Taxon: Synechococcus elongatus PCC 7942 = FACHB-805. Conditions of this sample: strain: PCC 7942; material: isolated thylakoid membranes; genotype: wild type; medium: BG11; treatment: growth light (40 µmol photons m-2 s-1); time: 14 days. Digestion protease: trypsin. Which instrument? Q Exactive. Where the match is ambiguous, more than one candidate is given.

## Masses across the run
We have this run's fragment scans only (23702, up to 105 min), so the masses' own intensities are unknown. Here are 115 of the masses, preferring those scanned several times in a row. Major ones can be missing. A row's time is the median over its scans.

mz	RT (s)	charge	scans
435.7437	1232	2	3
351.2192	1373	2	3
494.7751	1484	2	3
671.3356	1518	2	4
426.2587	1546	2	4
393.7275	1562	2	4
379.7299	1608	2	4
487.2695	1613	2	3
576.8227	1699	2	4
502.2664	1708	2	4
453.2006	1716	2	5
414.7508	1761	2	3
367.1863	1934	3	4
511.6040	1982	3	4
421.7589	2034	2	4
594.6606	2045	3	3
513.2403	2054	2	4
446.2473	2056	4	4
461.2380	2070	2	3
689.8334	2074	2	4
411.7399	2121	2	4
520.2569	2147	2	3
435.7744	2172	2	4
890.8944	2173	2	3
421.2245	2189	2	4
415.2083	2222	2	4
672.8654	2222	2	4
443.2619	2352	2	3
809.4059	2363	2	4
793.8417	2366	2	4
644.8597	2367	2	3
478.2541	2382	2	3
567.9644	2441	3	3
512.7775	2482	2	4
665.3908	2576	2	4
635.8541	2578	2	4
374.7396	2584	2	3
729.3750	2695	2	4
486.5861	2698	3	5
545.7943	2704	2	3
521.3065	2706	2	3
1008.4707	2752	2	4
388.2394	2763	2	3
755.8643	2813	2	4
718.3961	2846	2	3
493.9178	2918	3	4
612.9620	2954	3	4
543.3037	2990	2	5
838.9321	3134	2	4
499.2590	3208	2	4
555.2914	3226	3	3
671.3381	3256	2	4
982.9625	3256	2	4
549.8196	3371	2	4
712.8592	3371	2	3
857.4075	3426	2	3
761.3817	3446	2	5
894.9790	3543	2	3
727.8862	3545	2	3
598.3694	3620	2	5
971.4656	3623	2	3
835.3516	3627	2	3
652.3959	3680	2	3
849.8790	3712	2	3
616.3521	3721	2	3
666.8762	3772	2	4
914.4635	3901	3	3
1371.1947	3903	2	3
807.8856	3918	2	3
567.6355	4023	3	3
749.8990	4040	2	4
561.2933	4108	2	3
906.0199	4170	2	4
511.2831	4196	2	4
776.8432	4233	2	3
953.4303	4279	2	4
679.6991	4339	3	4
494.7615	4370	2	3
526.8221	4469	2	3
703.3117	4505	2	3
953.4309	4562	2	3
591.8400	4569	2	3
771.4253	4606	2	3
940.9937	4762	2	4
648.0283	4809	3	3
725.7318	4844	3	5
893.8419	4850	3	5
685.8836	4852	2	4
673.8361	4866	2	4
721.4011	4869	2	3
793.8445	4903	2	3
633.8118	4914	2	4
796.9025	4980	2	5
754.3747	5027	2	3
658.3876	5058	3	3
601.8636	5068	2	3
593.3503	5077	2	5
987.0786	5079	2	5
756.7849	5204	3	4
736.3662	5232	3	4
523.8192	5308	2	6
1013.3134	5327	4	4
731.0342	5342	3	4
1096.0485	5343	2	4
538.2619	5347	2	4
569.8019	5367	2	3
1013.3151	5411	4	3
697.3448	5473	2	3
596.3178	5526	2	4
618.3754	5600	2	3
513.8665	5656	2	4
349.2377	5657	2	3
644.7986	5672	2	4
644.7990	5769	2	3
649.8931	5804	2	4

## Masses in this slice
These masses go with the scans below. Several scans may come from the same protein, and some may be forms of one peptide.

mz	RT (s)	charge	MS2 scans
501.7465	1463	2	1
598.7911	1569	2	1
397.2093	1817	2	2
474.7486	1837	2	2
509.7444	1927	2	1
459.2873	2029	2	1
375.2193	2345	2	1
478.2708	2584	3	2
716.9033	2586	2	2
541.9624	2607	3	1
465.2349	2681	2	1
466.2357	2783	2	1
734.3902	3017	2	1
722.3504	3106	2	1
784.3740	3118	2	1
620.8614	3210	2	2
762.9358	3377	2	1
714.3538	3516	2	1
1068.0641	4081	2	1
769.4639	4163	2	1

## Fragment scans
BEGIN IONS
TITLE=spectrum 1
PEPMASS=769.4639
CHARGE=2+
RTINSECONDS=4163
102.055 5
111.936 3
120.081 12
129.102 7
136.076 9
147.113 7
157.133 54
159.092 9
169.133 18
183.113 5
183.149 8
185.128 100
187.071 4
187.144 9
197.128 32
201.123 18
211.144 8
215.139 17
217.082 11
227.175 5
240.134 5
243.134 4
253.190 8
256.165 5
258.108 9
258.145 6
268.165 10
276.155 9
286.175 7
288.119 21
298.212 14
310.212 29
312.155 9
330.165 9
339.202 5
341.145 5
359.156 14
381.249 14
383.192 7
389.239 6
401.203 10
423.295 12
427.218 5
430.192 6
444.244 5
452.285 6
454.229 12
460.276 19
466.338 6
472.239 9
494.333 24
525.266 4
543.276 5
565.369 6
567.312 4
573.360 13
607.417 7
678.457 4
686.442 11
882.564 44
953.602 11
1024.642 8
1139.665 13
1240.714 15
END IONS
Peak identities:
185.128 → b_2
157.133 → a_2
882.564 → y_8
197.128 → internal PV
310.212 → internal PVI
494.333 → internal PVIIA
288.119 → internal TDA
460.276 → y_4
169.133 → internal PV-CO
215.139 → internal LT
1240.714 → y_12
298.212 → b_3
381.249 → b_4-H2O
359.156 → internal TDAA
1139.665 → y_11
573.360 → y_5
423.295 → internal PVII
953.602 → y_9
686.442 → y_6
217.082 → internal TD
401.203 → internal ALTD
268.165 → internal APV
312.155 → internal LTD-H2O
330.165 → internal LTD
187.144 → internal LT-CO
258.108 → internal DAA
276.155 → y_2
1024.642 → y_10
129.102 → y_1-H2O
147.113 → y_1
286.175 → internal ALT
607.417 → internal PVIIAL
258.145 → y_2-H2O
389.239 → y_3
240.134 → internal AAP
102.055 → immonium E
339.202 → internal AAPV
227.175 → internal II
187.071 → internal DA
243.134 → internal LE
567.312 → b_6-H2O
Candidate peptides:
#1 IALTDAAPVIIALEK (high, 99%)

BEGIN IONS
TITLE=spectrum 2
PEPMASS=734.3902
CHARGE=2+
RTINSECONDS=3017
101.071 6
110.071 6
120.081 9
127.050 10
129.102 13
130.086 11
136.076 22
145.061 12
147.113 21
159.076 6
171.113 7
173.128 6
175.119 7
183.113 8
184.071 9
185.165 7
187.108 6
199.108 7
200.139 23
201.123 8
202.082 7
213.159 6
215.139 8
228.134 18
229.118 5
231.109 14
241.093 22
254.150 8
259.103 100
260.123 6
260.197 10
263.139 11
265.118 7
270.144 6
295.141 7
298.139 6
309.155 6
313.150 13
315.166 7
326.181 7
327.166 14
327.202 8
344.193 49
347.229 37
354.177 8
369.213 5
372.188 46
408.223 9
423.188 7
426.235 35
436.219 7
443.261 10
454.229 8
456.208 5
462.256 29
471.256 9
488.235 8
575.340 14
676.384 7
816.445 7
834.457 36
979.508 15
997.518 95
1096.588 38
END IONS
Peak identities:
259.103 → b_3
997.518 → y_9
344.193 → a_4
372.188 → b_4
1096.588 → y_10
347.229 → y_3
834.457 → y_8
462.256 → y_4
200.139 → internal NL-CO
241.093 → b_3-H2O
136.076 → immonium Y
147.113 → y_1
228.134 → internal NL
979.508 → y_9-H2O
231.109 → a_3
575.340 → y_5
129.102 → y_1-H2O
145.061 → b_2
130.086 → y_1-NH3
263.139 → internal VY
443.261 → a_5
127.050 → b_2-H2O
260.197 → y_2
184.071 → internal SN-H2O
471.256 → b_5
354.177 → b_4-H2O
201.123 → internal SL
454.229 → b_5-NH3
327.202 → internal NLV
183.113 → internal SL-H2O
215.139 → internal TL
202.082 → internal SN
185.165 → internal LV-CO
816.445 → y_8-H2O
676.384 → y_6
315.166 → internal SNL
423.188 → internal YTGT
265.118 → internal YT
260.123 → internal TGT
213.159 → internal LV
173.128 → internal SL-CO
159.076 → internal TG
229.118 → internal LD
Candidate peptides:
#1 GSNLVYTGTLDSLK (high, 99%)

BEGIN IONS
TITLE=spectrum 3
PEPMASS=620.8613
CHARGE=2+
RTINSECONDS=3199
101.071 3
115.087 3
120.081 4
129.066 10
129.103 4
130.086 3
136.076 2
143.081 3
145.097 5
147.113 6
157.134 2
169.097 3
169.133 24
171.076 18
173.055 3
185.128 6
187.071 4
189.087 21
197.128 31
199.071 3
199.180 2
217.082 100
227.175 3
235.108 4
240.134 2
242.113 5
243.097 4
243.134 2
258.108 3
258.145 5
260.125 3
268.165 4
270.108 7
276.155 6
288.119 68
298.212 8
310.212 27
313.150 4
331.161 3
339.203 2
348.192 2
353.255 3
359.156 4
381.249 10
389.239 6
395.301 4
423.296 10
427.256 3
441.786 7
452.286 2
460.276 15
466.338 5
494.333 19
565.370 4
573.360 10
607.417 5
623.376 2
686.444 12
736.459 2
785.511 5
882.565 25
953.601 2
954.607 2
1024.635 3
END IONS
Compared with scan 1, the neutral mass is about 297.21 Da lighter. Recurring here: that scan's y_2, y_3, y_4, y_5, y_6, y_8, y_9 and y_10.
Peak identities:
217.082 → b_2
288.119 → b_3
197.128 → internal PV
310.212 → internal PVI
882.565 → y_8
169.133 → internal PV-CO
189.087 → a_2
494.333 → internal PVIIA
460.276 → y_4
686.444 → y_6
423.296 → internal PVII
573.360 → y_5
381.249 → internal APVI
298.212 → internal IIA
441.786 → y_8 2+
270.108 → b_3-H2O
276.155 → y_2
185.128 → internal IA
389.239 → y_3
147.113 → y_1
258.145 → y_2-H2O
785.511 → y_7
607.417 → internal PVIIAL
268.165 → internal APV
129.103 → y_1-H2O
187.071 → internal DA
359.156 → b_4
427.256 → internal IALE
260.125 → a_3
1024.635 → y_10
258.108 → internal DAA
169.097 → internal AP
199.071 → b_2-H2O
130.086 → y_1-NH3
115.087 → internal AA-CO
143.081 → internal AA
227.175 → internal II
331.161 → a_4
954.607 → y_9 13C
240.134 → internal AAP
953.601 → y_9
157.134 → internal IA-CO
243.134 → internal LE
199.180 → internal II-CO
339.203 → internal AAPV
Candidate peptides:
#1 TDAAPVIIALEK (high, 99%)

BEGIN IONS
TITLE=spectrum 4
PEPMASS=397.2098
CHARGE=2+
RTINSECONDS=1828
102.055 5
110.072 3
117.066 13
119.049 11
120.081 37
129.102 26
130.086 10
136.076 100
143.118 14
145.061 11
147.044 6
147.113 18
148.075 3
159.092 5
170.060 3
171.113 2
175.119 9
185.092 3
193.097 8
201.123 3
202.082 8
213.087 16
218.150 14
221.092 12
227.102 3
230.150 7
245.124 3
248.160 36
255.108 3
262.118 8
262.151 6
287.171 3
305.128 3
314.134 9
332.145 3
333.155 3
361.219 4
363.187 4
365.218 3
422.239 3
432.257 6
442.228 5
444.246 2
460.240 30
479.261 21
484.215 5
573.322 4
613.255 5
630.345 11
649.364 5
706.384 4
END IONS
Peak identities:
136.076 → immonium Y
248.160 → y_2
460.240 → y_4
129.102 → y_1-H2O
147.113 → y_1
213.087 → internal PD
143.118 → internal GL-CO
221.092 → b_2
630.345 → y_6
130.086 → y_1-NH3
314.134 → internal PDT
193.097 → a_2
230.150 → y_2-H2O
442.228 → y_4-H2O
363.187 → y_3
573.322 → y_5
185.092 → internal PD-CO
171.113 → internal GL
Candidate peptides:
#1 YGLPDTK (high, 99%)

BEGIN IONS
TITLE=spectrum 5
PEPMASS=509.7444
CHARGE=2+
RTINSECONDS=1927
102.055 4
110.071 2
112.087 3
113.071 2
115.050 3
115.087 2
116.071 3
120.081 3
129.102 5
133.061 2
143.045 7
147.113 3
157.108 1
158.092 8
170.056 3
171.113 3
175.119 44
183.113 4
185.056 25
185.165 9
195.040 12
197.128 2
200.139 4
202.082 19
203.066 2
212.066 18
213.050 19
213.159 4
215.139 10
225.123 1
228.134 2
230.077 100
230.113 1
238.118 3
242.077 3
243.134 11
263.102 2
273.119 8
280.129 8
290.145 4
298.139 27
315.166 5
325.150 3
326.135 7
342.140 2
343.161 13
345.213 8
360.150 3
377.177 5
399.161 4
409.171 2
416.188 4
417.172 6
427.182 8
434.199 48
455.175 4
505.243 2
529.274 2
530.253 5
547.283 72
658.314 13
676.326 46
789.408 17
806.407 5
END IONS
Peak identities:
230.077 → b_2
547.283 → y_5
434.199 → y_4
676.326 → y_6
175.119 → y_1
185.056 → internal SD-H2O
213.050 → b_2-NH3
202.082 → a_2
212.066 → b_2-H2O
789.408 → y_7
658.314 → y_6-H2O
343.161 → b_3
243.134 → internal LE
215.139 → internal LE-CO
158.092 → y_1-NH3
273.119 → y_2-NH3
326.135 → b_3-NH3
417.172 → y_4-NH3
315.166 → a_3
377.177 → y_3
530.253 → y_5-NH3
102.055 → immonium E
290.145 → y_2
455.175 → b_4-NH3
200.139 → internal NL-CO
416.188 → y_4-H2O
360.150 → y_3-NH3
112.087 → immonium R-NH3
171.113 → internal LG
325.150 → b_3-H2O
203.066 → internal SD
228.134 → internal NL
529.274 → y_5-H2O
157.108 → y_1-H2O
225.123 → internal LE-H2O
Candidate peptides:
#1 DNLELGSDR (high, 99%)

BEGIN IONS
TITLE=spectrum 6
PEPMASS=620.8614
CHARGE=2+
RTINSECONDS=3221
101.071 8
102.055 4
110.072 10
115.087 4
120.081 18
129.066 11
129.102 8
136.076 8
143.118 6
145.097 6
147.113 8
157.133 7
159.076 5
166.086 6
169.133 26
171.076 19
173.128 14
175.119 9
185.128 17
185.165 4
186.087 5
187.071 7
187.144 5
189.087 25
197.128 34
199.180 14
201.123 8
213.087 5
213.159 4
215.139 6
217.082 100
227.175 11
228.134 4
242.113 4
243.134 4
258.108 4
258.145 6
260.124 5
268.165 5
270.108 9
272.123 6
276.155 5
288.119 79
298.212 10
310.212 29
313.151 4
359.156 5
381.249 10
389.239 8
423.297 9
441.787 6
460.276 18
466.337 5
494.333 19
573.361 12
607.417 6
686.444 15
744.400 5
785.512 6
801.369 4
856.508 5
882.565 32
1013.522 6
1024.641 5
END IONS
The same precursor as scan 3 and at about the same time. Recurring here: that scan's y_3, y_4, y_5, y_6, y_7, y_8, y_8 2+ and y_10.
Peak identities:
217.082 → b_2
288.119 → b_3
197.128 → internal PV
882.565 → y_8
310.212 → internal PVI
169.133 → internal PV-CO
189.087 → a_2
494.333 → internal PVIIA
460.276 → y_4
185.128 → internal IA
686.444 → y_6
199.180 → internal II-CO
573.361 → y_5
227.175 → internal II
381.249 → internal APVI
298.212 → internal IIA
423.297 → internal PVII
270.108 → b_3-H2O
147.113 → y_1
129.102 → y_1-H2O
389.239 → y_3
157.133 → internal IA-CO
187.071 → internal DA
215.139 → internal LE-CO
785.512 → y_7
258.145 → y_2-H2O
607.417 → internal PVIIAL
441.787 → y_8 2+
268.165 → internal APV
276.155 → y_2
260.124 → a_3
359.156 → b_4
1024.641 → y_10
159.076 → internal DA-CO
243.134 → internal LE
102.055 → immonium E
185.165 → internal VI-CO
213.159 → internal VI
258.108 → internal DAA
Candidate peptides:
#1 TDAAPVIIALEK (high, 99%)

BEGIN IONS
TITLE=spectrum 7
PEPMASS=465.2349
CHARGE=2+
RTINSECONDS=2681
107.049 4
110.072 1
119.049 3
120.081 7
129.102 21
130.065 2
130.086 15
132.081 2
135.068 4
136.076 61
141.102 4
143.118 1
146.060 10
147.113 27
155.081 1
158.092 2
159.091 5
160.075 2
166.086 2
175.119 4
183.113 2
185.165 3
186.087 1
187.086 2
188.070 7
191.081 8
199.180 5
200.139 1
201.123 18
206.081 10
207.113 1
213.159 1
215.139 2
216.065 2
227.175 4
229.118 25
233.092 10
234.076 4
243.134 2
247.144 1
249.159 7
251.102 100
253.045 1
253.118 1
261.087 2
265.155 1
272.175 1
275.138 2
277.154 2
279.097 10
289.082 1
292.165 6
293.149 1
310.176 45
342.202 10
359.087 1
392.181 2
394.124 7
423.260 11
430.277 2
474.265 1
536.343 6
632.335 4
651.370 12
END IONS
Peak identities:
251.102 → a_2
136.076 → immonium Y
310.176 → y_2
147.113 → y_1
229.118 → internal DI
129.102 → y_1-H2O
201.123 → internal DI-CO
130.086 → y_1-NH3
651.370 → y_5
423.260 → y_3
342.202 → internal DII
279.097 → b_2
394.124 → b_3
249.159 → internal IY-CO
536.343 → y_4
292.165 → y_2-H2O
199.180 → internal II-CO
227.175 → internal II
277.154 → internal IY
261.087 → b_2-H2O
392.181 → internal YDI
293.149 → y_2-NH3
Candidate peptides:
#1 DYDIIYK (high, 99%)

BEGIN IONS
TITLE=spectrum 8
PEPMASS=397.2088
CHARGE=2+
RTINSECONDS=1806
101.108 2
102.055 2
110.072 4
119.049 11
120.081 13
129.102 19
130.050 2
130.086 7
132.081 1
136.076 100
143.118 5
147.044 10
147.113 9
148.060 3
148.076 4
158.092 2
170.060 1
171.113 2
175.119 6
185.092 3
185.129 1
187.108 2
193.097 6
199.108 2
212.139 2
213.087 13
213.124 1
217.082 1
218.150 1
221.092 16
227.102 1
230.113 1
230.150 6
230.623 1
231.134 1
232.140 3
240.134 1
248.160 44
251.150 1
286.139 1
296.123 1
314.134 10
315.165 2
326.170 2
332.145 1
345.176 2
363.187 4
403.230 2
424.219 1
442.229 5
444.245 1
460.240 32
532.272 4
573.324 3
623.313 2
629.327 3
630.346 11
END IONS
The same precursor as scan 4 and at about the same time. Recurring here: that scan's b_2, y_1, y_2, y_3, y_4, y_5 and y_6.
Peak identities:
136.076 → immonium Y
248.160 → y_2
460.240 → y_4
129.102 → y_1-H2O
221.092 → b_2
213.087 → internal PD
630.346 → y_6
314.134 → internal PDT
147.113 → y_1
130.086 → y_1-NH3
230.150 → y_2-H2O
193.097 → a_2
442.229 → y_4-H2O
143.118 → internal GL-CO
363.187 → y_3
573.324 → y_5
185.092 → internal PD-CO
171.113 → internal GL
101.108 → immonium K
326.170 → internal LPD
345.176 → y_3-H2O
296.123 → internal PDT-H2O
217.082 → internal DT
230.623 → y_4 2+
231.134 → y_2-NH3
Candidate peptides:
#1 YGLPDTK (high, 99%)

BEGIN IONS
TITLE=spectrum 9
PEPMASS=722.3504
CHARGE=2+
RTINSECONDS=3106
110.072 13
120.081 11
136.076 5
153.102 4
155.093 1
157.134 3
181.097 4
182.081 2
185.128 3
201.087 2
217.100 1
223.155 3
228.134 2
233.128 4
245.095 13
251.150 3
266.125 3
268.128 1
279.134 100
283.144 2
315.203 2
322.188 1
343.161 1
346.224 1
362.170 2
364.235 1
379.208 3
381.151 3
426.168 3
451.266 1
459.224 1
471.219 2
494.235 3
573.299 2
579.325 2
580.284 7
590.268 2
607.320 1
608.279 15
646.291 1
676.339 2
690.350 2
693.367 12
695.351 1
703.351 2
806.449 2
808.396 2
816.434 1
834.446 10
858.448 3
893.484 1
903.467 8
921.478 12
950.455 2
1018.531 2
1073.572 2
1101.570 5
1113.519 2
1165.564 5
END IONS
Peak identities:
279.134 → y_2
608.279 → b_7
245.095 → internal PM(ox)
110.072 → immonium H
921.478 → b_10
834.446 → b_9
903.467 → b_10-H2O
580.284 → a_7
1101.570 → b_12-CH4SO
136.076 → immonium Y
1165.564 → b_12
251.150 → internal HI
266.125 → internal GAH
223.155 → internal HI-CO
381.151 → internal DGAH
426.168 → y_3
379.208 → internal GAHI
182.081 → y_1
703.351 → b_8-H2O
806.449 → a_9
590.268 → b_7-H2O
1018.531 → b_11
228.134 → b_3
471.219 → b_6
690.350 → precursor-CH4SO 2+
362.170 → y_3-CH4SO
217.100 → internal PM(ox)-CO
816.434 → b_9-H2O
364.235 → internal HIL
459.224 → y_4-CH4SO
451.266 → internal HILS
343.161 → b_4
893.484 → a_10
322.188 → internal AHI
Candidate peptides:
#1 GGIDGAHILSPM(ox)PY (high, 99%)

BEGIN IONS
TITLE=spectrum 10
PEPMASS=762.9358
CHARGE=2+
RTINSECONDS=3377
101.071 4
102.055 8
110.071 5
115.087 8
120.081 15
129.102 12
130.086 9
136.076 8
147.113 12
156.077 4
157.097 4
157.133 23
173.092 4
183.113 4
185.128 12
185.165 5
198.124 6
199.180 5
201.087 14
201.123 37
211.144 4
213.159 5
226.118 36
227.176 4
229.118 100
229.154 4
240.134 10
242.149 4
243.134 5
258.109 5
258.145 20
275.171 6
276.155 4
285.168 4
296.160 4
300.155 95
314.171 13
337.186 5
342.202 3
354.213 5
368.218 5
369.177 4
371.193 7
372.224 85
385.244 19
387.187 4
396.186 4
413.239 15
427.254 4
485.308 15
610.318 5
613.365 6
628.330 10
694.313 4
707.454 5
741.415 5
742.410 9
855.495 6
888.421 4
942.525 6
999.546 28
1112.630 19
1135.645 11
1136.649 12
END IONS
Peak identities:
229.118 → b_2
300.155 → b_3
372.224 → y_3
201.123 → a_2
226.118 → internal PQ
999.546 → y_9
157.133 → internal AI-CO
258.145 → y_2-NH3
385.244 → a_4
1112.630 → y_10
413.239 → b_4
485.308 → y_4
201.087 → internal EA
314.171 → internal EAI
1136.649 → b_11-H2O 13C
147.113 → y_1
185.128 → internal AI
129.102 → y_1-H2O
1135.645 → b_11-H2O
130.086 → y_1-NH3
742.410 → y_6
102.055 → immonium E
371.193 → internal LEQ
855.495 → y_7
275.171 → y_2
942.525 → y_8
198.124 → internal PQ-CO
613.365 → y_5
199.180 → internal IL-CO
258.109 → internal EQ
354.213 → y_3-H2O
243.134 → internal LE
427.254 → internal EAIL
173.092 → internal EA-CO
211.144 → internal LP
101.071 → immonium Q
227.176 → internal IL
242.149 → internal QL
296.160 → internal EAI-H2O
387.187 → internal GSLE
Candidate peptides:
#1 VEAILGSLEQLPQK (high, 99%)

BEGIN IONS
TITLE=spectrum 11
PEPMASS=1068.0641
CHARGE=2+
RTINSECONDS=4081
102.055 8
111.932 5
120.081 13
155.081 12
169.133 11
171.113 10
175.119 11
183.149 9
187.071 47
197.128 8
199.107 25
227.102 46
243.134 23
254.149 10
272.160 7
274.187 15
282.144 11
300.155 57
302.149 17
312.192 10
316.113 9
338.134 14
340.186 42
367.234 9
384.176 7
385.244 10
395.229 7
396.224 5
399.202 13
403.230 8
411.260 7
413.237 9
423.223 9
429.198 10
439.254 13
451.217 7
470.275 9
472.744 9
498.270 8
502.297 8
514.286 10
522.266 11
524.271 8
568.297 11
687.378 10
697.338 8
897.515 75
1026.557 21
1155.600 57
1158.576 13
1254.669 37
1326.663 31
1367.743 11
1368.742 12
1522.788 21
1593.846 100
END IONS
Peak identities:
1593.846 → y_14
897.515 → y_8
1155.600 → y_10
300.155 → b_3
187.071 → b_2
227.102 → internal EP
340.186 → internal LEP
1254.669 → y_11
199.107 → internal EP-CO
243.134 → internal LE
1026.557 → y_9
274.187 → y_2
439.254 → internal PELV
1368.742 → y_12 13C
282.144 → b_3-H2O
1367.743 → y_12
175.119 → y_1
568.297 → internal PELVE
385.244 → a_4
687.378 → y_6
171.113 → internal GL
413.237 → b_4
403.230 → y_3
502.297 → y_4
102.055 → a_1
524.271 → b_5-H2O
697.338 → internal PELVEE
272.160 → a_3
395.229 → b_4-H2O
396.224 → internal PLGQ
Candidate peptides:
#1 EGLLEPELVEEPLGQVEVR (high, 99%)

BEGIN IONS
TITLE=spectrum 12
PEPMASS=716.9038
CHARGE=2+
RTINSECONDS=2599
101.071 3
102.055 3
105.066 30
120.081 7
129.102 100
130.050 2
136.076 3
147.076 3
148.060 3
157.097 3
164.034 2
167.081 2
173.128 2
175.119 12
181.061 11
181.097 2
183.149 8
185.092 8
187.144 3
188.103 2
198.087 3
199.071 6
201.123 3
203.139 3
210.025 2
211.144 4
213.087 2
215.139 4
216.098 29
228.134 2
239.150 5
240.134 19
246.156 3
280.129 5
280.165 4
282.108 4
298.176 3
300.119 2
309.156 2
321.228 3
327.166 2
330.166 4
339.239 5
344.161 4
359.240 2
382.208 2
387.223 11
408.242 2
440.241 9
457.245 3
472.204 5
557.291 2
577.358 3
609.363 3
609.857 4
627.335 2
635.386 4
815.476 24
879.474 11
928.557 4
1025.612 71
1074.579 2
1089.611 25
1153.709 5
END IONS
Peak identities:
1025.612 → y_9-CH4SO
216.098 → b_2
1089.611 → y_9
815.476 → y_7-CH4SO
175.119 → y_1
879.474 → y_7
440.241 → y_7 2+
199.071 → b_2-NH3
339.239 → internal KPL
1153.709 → y_10-CH4SO
928.557 → y_8-CH4SO
635.386 → y_5
136.076 → immonium Y
609.363 → y_10 2+
577.358 → y_10-CH4SO 2+
101.071 → immonium Q
198.087 → b_2-H2O
246.156 → y_2
327.166 → b_3-NH3
408.242 → y_7-CH4SO 2+
188.103 → a_2
359.240 → y_3
Candidate peptides:
#1 SQKPLPM(ox)YILAR (high, 99%)

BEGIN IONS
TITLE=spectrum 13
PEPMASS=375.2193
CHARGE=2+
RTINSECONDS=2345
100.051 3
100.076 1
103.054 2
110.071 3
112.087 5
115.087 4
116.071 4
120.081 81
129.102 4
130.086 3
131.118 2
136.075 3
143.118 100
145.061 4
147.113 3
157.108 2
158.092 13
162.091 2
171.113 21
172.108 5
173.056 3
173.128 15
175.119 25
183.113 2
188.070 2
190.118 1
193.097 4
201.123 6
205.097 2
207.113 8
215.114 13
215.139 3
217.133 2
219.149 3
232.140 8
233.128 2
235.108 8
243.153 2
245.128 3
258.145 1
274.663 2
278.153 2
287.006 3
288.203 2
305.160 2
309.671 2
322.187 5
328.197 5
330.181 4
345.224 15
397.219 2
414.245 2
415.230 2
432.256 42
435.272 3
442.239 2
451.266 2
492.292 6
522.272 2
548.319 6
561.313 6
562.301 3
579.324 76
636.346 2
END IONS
Peak identities:
143.118 → a_2
120.081 → immonium F
579.324 → y_5
432.256 → y_4
175.119 → y_1
171.113 → b_2
173.128 → internal SI-CO
345.224 → y_3
215.114 → y_2-NH3
158.092 → y_1-NH3
235.108 → internal FS
232.140 → y_2
207.113 → internal FS-CO
561.313 → y_5-H2O
201.123 → internal SI
328.197 → y_3-NH3
112.087 → immonium R-NH3
562.301 → y_5-NH3
415.230 → y_4-NH3
183.113 → internal SI-H2O
157.108 → y_1-H2O
414.245 → y_4-H2O
258.145 → internal SIG
Candidate peptides:
#1 AVFSIGR (fairly high, 95%)

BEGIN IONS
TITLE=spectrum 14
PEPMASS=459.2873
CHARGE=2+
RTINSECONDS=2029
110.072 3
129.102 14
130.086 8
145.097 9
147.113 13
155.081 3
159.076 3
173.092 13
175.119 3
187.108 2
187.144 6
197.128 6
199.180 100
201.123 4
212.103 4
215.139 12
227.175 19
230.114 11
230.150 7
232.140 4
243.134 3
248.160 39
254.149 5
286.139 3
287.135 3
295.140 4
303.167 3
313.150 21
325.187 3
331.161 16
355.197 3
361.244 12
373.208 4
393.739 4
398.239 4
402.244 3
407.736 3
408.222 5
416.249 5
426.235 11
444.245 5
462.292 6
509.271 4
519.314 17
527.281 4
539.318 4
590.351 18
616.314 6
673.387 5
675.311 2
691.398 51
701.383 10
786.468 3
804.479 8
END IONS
Peak identities:
199.180 → a_2
691.398 → y_7
248.160 → y_2
227.175 → b_2
590.351 → y_6
519.314 → y_5
331.161 → internal TAGT
129.102 → y_1-H2O
173.092 → internal TA
147.113 → y_1
361.244 → y_3
215.139 → internal LT
230.114 → internal TAG
145.097 → internal TA-CO
130.086 → y_1-NH3
804.479 → y_8
230.150 → y_2-H2O
197.128 → internal LT-H2O
187.144 → internal LT-CO
462.292 → y_4
673.387 → y_7-H2O
539.318 → b_6-H2O
373.208 → internal GTIT
393.739 → y_8-H2O 2+
212.103 → internal TAG-H2O
786.468 → y_8-H2O
155.081 → internal TA-H2O
159.076 → internal GT
Candidate peptides:
#1 LLTAGTITK (high, 99%)

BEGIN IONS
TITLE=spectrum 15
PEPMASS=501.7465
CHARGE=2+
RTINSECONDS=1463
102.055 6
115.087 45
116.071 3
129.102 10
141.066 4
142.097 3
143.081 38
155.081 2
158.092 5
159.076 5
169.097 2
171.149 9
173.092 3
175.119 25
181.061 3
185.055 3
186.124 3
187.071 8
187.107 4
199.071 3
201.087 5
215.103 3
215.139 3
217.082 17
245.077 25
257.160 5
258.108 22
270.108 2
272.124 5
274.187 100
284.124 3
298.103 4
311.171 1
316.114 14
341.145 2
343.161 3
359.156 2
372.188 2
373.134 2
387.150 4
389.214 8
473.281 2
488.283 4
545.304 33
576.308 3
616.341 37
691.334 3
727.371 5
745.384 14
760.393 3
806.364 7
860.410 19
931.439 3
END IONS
Peak identities:
274.187 → y_2
115.087 → a_2
143.081 → b_2
616.341 → y_6
545.304 → y_5
175.119 → y_1
245.077 → internal DE
258.108 → b_3
860.410 → y_8
217.082 → internal DE-CO
745.384 → y_7
316.114 → internal ADE
187.071 → internal AD
389.214 → y_3
102.055 → immonium E
727.371 → y_7-H2O
257.160 → y_2-NH3
158.092 → y_1-NH3
272.124 → internal GVD
201.087 → internal EA
159.076 → internal AD-CO
488.283 → y_4
298.103 → internal ADE-H2O
387.150 → b_4
187.107 → internal VD-CO
343.161 → internal AGVD
215.103 → internal VD
931.439 → y_9
173.092 → internal EA-CO
359.156 → a_4
372.188 → y_3-NH3
373.134 → internal DEAG
Candidate peptides:
#1 AADEAGVDVR (high, 99%)

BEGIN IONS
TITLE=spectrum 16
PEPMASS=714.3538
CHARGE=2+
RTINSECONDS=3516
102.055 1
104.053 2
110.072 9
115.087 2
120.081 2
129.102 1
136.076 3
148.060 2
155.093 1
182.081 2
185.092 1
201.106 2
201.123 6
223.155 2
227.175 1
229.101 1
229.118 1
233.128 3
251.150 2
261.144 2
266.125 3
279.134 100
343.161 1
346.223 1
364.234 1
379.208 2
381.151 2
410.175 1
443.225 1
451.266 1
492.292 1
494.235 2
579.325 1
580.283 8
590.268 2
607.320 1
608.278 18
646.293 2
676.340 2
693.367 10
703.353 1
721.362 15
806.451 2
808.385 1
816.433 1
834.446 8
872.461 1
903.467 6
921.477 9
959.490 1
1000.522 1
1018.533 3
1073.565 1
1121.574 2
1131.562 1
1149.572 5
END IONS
Compared with scan 9, this peptide measures about 15.99 Da lighter. The peaks in common include that scan's b_4, b_7, b_9, b_10, b_11, y_1 and y_2. Shifted by that mass: that scan's b_12 to 1149.572, y_3 to 410.175.
Peak identities:
279.134 → y_2
608.278 → b_7
721.362 → b_8
693.367 → a_8
110.072 → immonium H
921.477 → b_10
580.283 → a_7
834.446 → b_9
903.467 → b_10-H2O
201.123 → internal LS
1149.572 → b_12
266.125 → internal GAH
136.076 → immonium Y
1018.533 → b_11
381.151 → internal DGAH
251.150 → internal HI
223.155 → internal HI-CO
182.081 → y_1
590.268 → b_7-H2O
806.451 → a_9
379.208 → internal GAHI
104.053 → immonium M
201.106 → internal PM-CO
1121.574 → a_12
364.234 → internal HIL
451.266 → internal HILS
703.353 → b_8-H2O
1000.522 → b_11-H2O
229.118 → internal ID
185.092 → internal SP
229.101 → internal PM
1131.562 → b_12-H2O
343.161 → b_4
816.433 → b_9-H2O
227.175 → internal IL
410.175 → y_3
Candidate peptides:
#1 GGIDGAHILSPMPY (high, 99%)

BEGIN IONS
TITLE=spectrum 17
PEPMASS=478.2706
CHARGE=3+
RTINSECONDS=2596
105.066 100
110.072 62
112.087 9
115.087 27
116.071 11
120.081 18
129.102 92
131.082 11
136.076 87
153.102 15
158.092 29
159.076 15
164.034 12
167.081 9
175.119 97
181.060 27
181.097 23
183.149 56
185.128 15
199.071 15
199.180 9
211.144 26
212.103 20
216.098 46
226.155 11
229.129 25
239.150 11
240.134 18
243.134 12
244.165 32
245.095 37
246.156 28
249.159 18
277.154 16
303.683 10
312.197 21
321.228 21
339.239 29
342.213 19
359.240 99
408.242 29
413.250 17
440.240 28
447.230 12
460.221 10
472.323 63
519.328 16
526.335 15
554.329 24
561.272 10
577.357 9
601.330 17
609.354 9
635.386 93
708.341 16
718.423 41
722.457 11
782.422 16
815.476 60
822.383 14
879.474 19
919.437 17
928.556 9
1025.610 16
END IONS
Same neutral mass as scan 12, in a different charge state and at about the same time. Shared peaks include that scan's b_2, y_1, y_2, y_3, y_5, y_7, y_7 2+ and y_10 2+.
Peak identities:
359.240 → y_3
175.119 → y_1
635.386 → y_5
136.076 → immonium Y
472.323 → y_4
815.476 → y_7-CH4SO
216.098 → b_2
718.423 → y_6-CH4SO
408.242 → y_7-CH4SO 2+
339.239 → internal KPL
158.092 → y_1-NH3
246.156 → y_2
440.240 → y_7 2+
229.129 → y_2-NH3
554.329 → b_5
342.213 → y_3-NH3
879.474 → y_7
782.422 → y_6
1025.610 → y_9-CH4SO
526.335 → a_5
199.071 → b_2-NH3
112.087 → immonium R-NH3
928.556 → y_8-CH4SO
609.354 → y_10 2+
577.357 → y_10-CH4SO 2+
Candidate peptides:
#1 SQKPLPM(ox)YILAR (high, 99%)

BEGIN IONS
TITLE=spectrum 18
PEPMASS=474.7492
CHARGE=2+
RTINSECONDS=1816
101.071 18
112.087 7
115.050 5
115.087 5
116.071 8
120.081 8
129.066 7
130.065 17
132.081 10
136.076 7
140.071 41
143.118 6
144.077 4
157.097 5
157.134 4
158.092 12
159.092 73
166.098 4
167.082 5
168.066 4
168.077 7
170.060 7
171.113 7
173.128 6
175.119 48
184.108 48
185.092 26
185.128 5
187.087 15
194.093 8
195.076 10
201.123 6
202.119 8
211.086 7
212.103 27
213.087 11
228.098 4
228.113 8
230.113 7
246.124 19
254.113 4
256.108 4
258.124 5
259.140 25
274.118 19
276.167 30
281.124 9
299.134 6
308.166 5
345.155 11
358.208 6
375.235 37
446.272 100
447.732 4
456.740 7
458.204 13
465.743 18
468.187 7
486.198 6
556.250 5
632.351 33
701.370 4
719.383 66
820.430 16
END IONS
Peak identities:
446.272 → y_4
159.092 → immonium W
719.383 → y_6
175.119 → y_1
375.235 → y_3
632.351 → y_5
276.167 → y_2
212.103 → b_2-H2O
259.140 → y_2-NH3
246.124 → internal SW-CO
274.118 → internal SW
465.743 → precursor-H2O 2+
101.071 → a_1
820.430 → y_7
158.092 → y_1-NH3
213.087 → b_2-NH3
345.155 → internal SWA
202.119 → a_2
171.113 → internal AV
230.113 → b_2
112.087 → immonium R-NH3
201.123 → internal VT
358.208 → y_3-NH3
299.134 → b_3-H2O
173.128 → internal VT-CO
486.198 → b_4-NH3
143.118 → internal AV-CO
258.124 → internal WA
308.166 → y_5-NH3 2+
556.250 → b_5-H2O
701.370 → y_6-H2O
256.108 → internal SW-H2O
Candidate peptides:
#1 QTSWAVTR (high, 99%)

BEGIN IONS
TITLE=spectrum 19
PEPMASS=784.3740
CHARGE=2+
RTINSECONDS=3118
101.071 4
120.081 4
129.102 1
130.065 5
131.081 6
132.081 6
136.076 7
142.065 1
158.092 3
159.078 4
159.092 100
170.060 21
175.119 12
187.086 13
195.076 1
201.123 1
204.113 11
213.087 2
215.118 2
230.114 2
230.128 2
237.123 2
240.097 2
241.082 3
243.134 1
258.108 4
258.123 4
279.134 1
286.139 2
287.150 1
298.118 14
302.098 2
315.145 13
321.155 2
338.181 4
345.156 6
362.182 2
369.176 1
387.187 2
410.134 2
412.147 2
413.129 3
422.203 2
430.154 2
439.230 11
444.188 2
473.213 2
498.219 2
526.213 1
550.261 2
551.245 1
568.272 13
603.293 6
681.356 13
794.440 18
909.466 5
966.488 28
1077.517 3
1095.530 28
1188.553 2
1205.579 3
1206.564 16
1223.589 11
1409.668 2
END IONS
Peak identities:
159.092 → immonium W
966.488 → y_8
1095.530 → y_9
794.440 → y_6
1206.564 → y_10-NH3
315.145 → internal WQ
681.356 → y_5
568.272 → y_4
175.119 → y_1
1223.589 → y_10
439.230 → y_3
136.076 → immonium Y
345.156 → b_3
131.081 → a_2
603.293 → y_10-H2O 2+
909.466 → y_7
159.078 → b_2
258.108 → internal QE
338.181 → y_2
101.071 → immonium Q
258.123 → internal AW
158.092 → y_1-NH3
1205.579 → y_10-H2O
1077.517 → y_9-H2O
321.155 → y_2-NH3
422.203 → y_3-NH3
286.139 → internal GDI
473.213 → b_4
444.188 → internal WQE
230.114 → internal QE-CO
1409.668 → y_11
430.154 → internal QEGD
230.128 → internal AW-CO
550.261 → y_4-H2O
302.098 → internal EGD
240.097 → internal QE-H2O
287.150 → internal WQ-CO
243.134 → internal IE
551.245 → y_4-NH3
Candidate peptides:
#1 SAWQEGDIIETYR (high, 99%)

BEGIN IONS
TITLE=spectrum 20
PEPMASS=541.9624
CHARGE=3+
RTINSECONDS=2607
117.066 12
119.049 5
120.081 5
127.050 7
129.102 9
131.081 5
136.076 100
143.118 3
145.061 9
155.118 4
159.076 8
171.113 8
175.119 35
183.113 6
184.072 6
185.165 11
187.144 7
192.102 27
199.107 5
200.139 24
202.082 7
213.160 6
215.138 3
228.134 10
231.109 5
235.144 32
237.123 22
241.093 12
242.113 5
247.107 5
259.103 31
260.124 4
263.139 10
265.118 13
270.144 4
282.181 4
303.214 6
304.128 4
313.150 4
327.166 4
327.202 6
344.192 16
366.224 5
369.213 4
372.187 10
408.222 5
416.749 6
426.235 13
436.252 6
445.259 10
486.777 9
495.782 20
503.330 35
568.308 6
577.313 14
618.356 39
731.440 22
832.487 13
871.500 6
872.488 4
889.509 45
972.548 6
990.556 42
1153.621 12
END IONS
Against scan 2, the neutral mass is about 156.10 Da heavier. Recurring here: scan 2's b_2, b_3 and b_4. Shifted by that mass: scan 2's y_1 to 303.214 (y_2 here), y_3 to 503.330 (y_4 here), y_4 to 618.356 (y_5 here), y_5 to 731.440 (y_6 here), y_6 to 832.487 (y_7 here).
Peak identities:
136.076 → immonium Y
889.509 → y_8
990.556 → y_9
618.356 → y_5
175.119 → y_1
503.330 → y_4
235.144 → internal VY-CO
259.103 → b_3
200.139 → y_3-NH3 2+
731.440 → y_6
237.123 → internal YT-CO
495.782 → y_9 2+
344.192 → a_4
577.313 → y_10 2+
832.487 → y_7
265.118 → internal YT
1153.621 → y_10
241.093 → b_3-H2O
117.066 → a_2
185.165 → internal LV-CO
372.187 → b_4
445.259 → y_8 2+
263.139 → internal VY
228.134 → internal NL
145.061 → b_2
486.777 → y_9-H2O 2+
159.076 → internal TG
187.144 → internal TL-CO
202.082 → internal SN
127.050 → b_2-H2O
871.500 → y_8-H2O
416.749 → y_7 2+
213.160 → internal LV
327.202 → internal NLV
303.214 → y_2
972.548 → y_9-H2O
436.252 → y_8-H2O 2+
184.072 → internal SN-H2O
568.308 → y_10-H2O 2+
231.109 → a_3
247.107 → internal YT-H2O
242.113 → internal TGT-H2O
131.081 → internal TG-CO
366.224 → y_6 2+
260.124 → internal TGT
872.488 → y_8-NH3
215.138 → internal TL
Candidate peptides:
#1 GSNLVYTGTLDSLKR (high, 99%)

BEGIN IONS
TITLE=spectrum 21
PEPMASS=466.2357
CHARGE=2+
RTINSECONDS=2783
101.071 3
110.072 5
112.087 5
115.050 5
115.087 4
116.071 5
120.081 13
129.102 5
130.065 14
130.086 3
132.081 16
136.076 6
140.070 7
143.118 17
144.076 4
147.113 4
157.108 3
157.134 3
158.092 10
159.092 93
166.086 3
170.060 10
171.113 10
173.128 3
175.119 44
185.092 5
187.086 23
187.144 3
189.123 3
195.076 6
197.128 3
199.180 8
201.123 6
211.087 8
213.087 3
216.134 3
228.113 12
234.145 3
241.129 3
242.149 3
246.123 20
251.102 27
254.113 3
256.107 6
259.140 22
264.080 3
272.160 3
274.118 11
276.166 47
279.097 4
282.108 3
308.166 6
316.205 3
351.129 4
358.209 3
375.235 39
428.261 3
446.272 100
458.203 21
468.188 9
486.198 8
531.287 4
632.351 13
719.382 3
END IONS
Relative to scan 18, the neutral mass is about 17.03 Da lighter. Recurring here: that scan's y_1, y_2, y_3, y_4, y_5 and y_6. Moved by the same mass: scan 18's b_2 to 213.087.
Peak identities:
446.272 → y_4
159.092 → immonium W
276.166 → y_2
175.119 → y_1
375.235 → y_3
259.140 → y_2-NH3
458.203 → a_4
246.123 → internal SW-CO
143.118 → internal AV-CO
632.351 → y_5
274.118 → internal SW
171.113 → internal AV
158.092 → y_1-NH3
468.188 → b_4-H2O
486.198 → b_4
308.166 → y_5-NH3 2+
195.076 → b_2-H2O
201.123 → internal VT
256.107 → internal SW-H2O
185.092 → a_2
112.087 → immonium R-NH3
213.087 → b_2
719.382 → y_6
358.209 → y_3-NH3
173.128 → internal VT-CO
282.108 → b_3-H2O
101.071 → immonium Q
157.108 → y_1-H2O
428.261 → y_4-H2O
272.160 → internal AVT
Candidate peptides:
#1 (pyro)-QTSWAVTR (high, 99%)

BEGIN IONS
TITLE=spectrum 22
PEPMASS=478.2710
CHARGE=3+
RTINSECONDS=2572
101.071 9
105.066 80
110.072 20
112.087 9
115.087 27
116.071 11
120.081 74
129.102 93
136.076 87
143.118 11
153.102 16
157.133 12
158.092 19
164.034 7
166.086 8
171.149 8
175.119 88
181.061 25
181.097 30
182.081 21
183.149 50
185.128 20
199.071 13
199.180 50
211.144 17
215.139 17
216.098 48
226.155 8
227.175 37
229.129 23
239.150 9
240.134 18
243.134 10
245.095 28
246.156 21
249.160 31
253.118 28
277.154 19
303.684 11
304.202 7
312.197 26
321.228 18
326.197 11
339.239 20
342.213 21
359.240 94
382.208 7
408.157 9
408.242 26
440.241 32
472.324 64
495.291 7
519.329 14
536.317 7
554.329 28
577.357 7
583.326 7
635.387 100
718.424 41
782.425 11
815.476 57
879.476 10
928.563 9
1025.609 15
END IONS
The same precursor as scan 17 and at about the same time. Recurring here: scan 17's y_1, y_2, y_3, y_4, y_5, y_6, y_7 and y_7 2+.
Peak identities:
635.387 → y_5
359.240 → y_3
175.119 → y_1
136.076 → immonium Y
472.324 → y_4
815.476 → y_7-CH4SO
216.098 → b_2
718.424 → y_6-CH4SO
440.241 → y_7 2+
554.329 → b_5
408.242 → y_7-CH4SO 2+
229.129 → y_2-NH3
342.213 → y_3-NH3
246.156 → y_2
339.239 → internal KPL
158.092 → y_1-NH3
1025.609 → y_9-CH4SO
199.071 → b_2-NH3
782.425 → y_6
326.197 → b_6 2+
879.476 → y_7
112.087 → immonium R-NH3
101.071 → immonium Q
928.563 → y_8-CH4SO
408.157 → internal PM(ox)Y
536.317 → b_5-H2O
Candidate peptides:
#1 SQKPLPM(ox)YILAR (high, 99%)

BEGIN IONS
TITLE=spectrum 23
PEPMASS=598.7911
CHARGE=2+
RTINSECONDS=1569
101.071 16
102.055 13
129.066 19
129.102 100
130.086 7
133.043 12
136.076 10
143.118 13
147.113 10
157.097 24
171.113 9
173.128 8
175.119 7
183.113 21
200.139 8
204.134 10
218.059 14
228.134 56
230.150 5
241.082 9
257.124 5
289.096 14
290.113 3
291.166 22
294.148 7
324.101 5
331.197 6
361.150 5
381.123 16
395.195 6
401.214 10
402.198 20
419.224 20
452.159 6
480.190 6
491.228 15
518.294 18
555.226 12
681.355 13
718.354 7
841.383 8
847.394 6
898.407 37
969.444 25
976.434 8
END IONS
Peak identities:
129.102 → y_1-H2O
228.134 → b_3
898.407 → y_8
969.444 → y_9
291.166 → y_3
419.224 → y_4
402.198 → y_4-NH3
129.066 → b_2
518.294 → y_5
381.123 → internal GC(cam)Y
101.071 → a_2
289.096 → internal AGC(cam)
218.059 → internal GC(cam)
143.118 → internal AV-CO
681.355 → y_6
133.043 → immonium C(cam)
204.134 → y_2
401.214 → y_4-H2O
136.076 → immonium Y
147.113 → y_1
171.113 → internal AV
200.139 → a_3
841.383 → y_7
130.086 → y_1-NH3
480.190 → internal GC(cam)YV
452.159 → internal AGC(cam)Y
324.101 → internal C(cam)Y
Candidate peptides:
#1 GAVAGC(cam)YVQSGK (high, 99%)

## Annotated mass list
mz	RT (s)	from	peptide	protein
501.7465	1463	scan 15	AADEAGVDVR	infB
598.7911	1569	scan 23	GAVAGC(cam)YVQSGK	infB
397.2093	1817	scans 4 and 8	YGLPDTK	nrtA
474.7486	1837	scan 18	QTSWAVTR	nrtA
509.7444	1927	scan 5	DNLELGSDR	nrtA
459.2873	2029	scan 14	LLTAGTITK	nrtA
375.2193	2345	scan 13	AVFSIGR	infB
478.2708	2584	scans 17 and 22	SQKPLPM(ox)YILAR	nrtA
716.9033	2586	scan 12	SQKPLPM(ox)YILAR	nrtA
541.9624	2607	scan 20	GSNLVYTGTLDSLKR	infB
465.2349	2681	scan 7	DYDIIYK	infB
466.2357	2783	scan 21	(pyro)-QTSWAVTR	nrtA
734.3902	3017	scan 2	GSNLVYTGTLDSLK	infB
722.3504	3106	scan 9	GGIDGAHILSPM(ox)PY	nrtA
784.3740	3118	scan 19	SAWQEGDIIETYR	infB
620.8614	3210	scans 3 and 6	TDAAPVIIALEK	nrtA
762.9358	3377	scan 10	VEAILGSLEQLPQK	infB
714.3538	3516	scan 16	GGIDGAHILSPMPY	nrtA
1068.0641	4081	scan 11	EGLLEPELVEEPLGQVEVR	infB
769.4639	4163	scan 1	IALTDAAPVIIALEK	nrtA

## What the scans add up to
- Scans 1, 3, 4, 5, 6, 8, 9, 12, 14, 16, 17, 18, 21 and 22: 8 peptides of Nitrate/nitrite binding protein NrtA (nrtA, P38043). These scans cover residues 63-77, 83-89 and 93-144 of its 443 residues.
- Scans 2, 7, 10, 11, 13, 15, 19, 20 and 23: 9 peptides of Translation initiation factor IF-2 (infB, Q31LL9). These scans cover residues 841-854, 897-913, 923-960, 972-986 and 1008-1020 of its 1030 residues.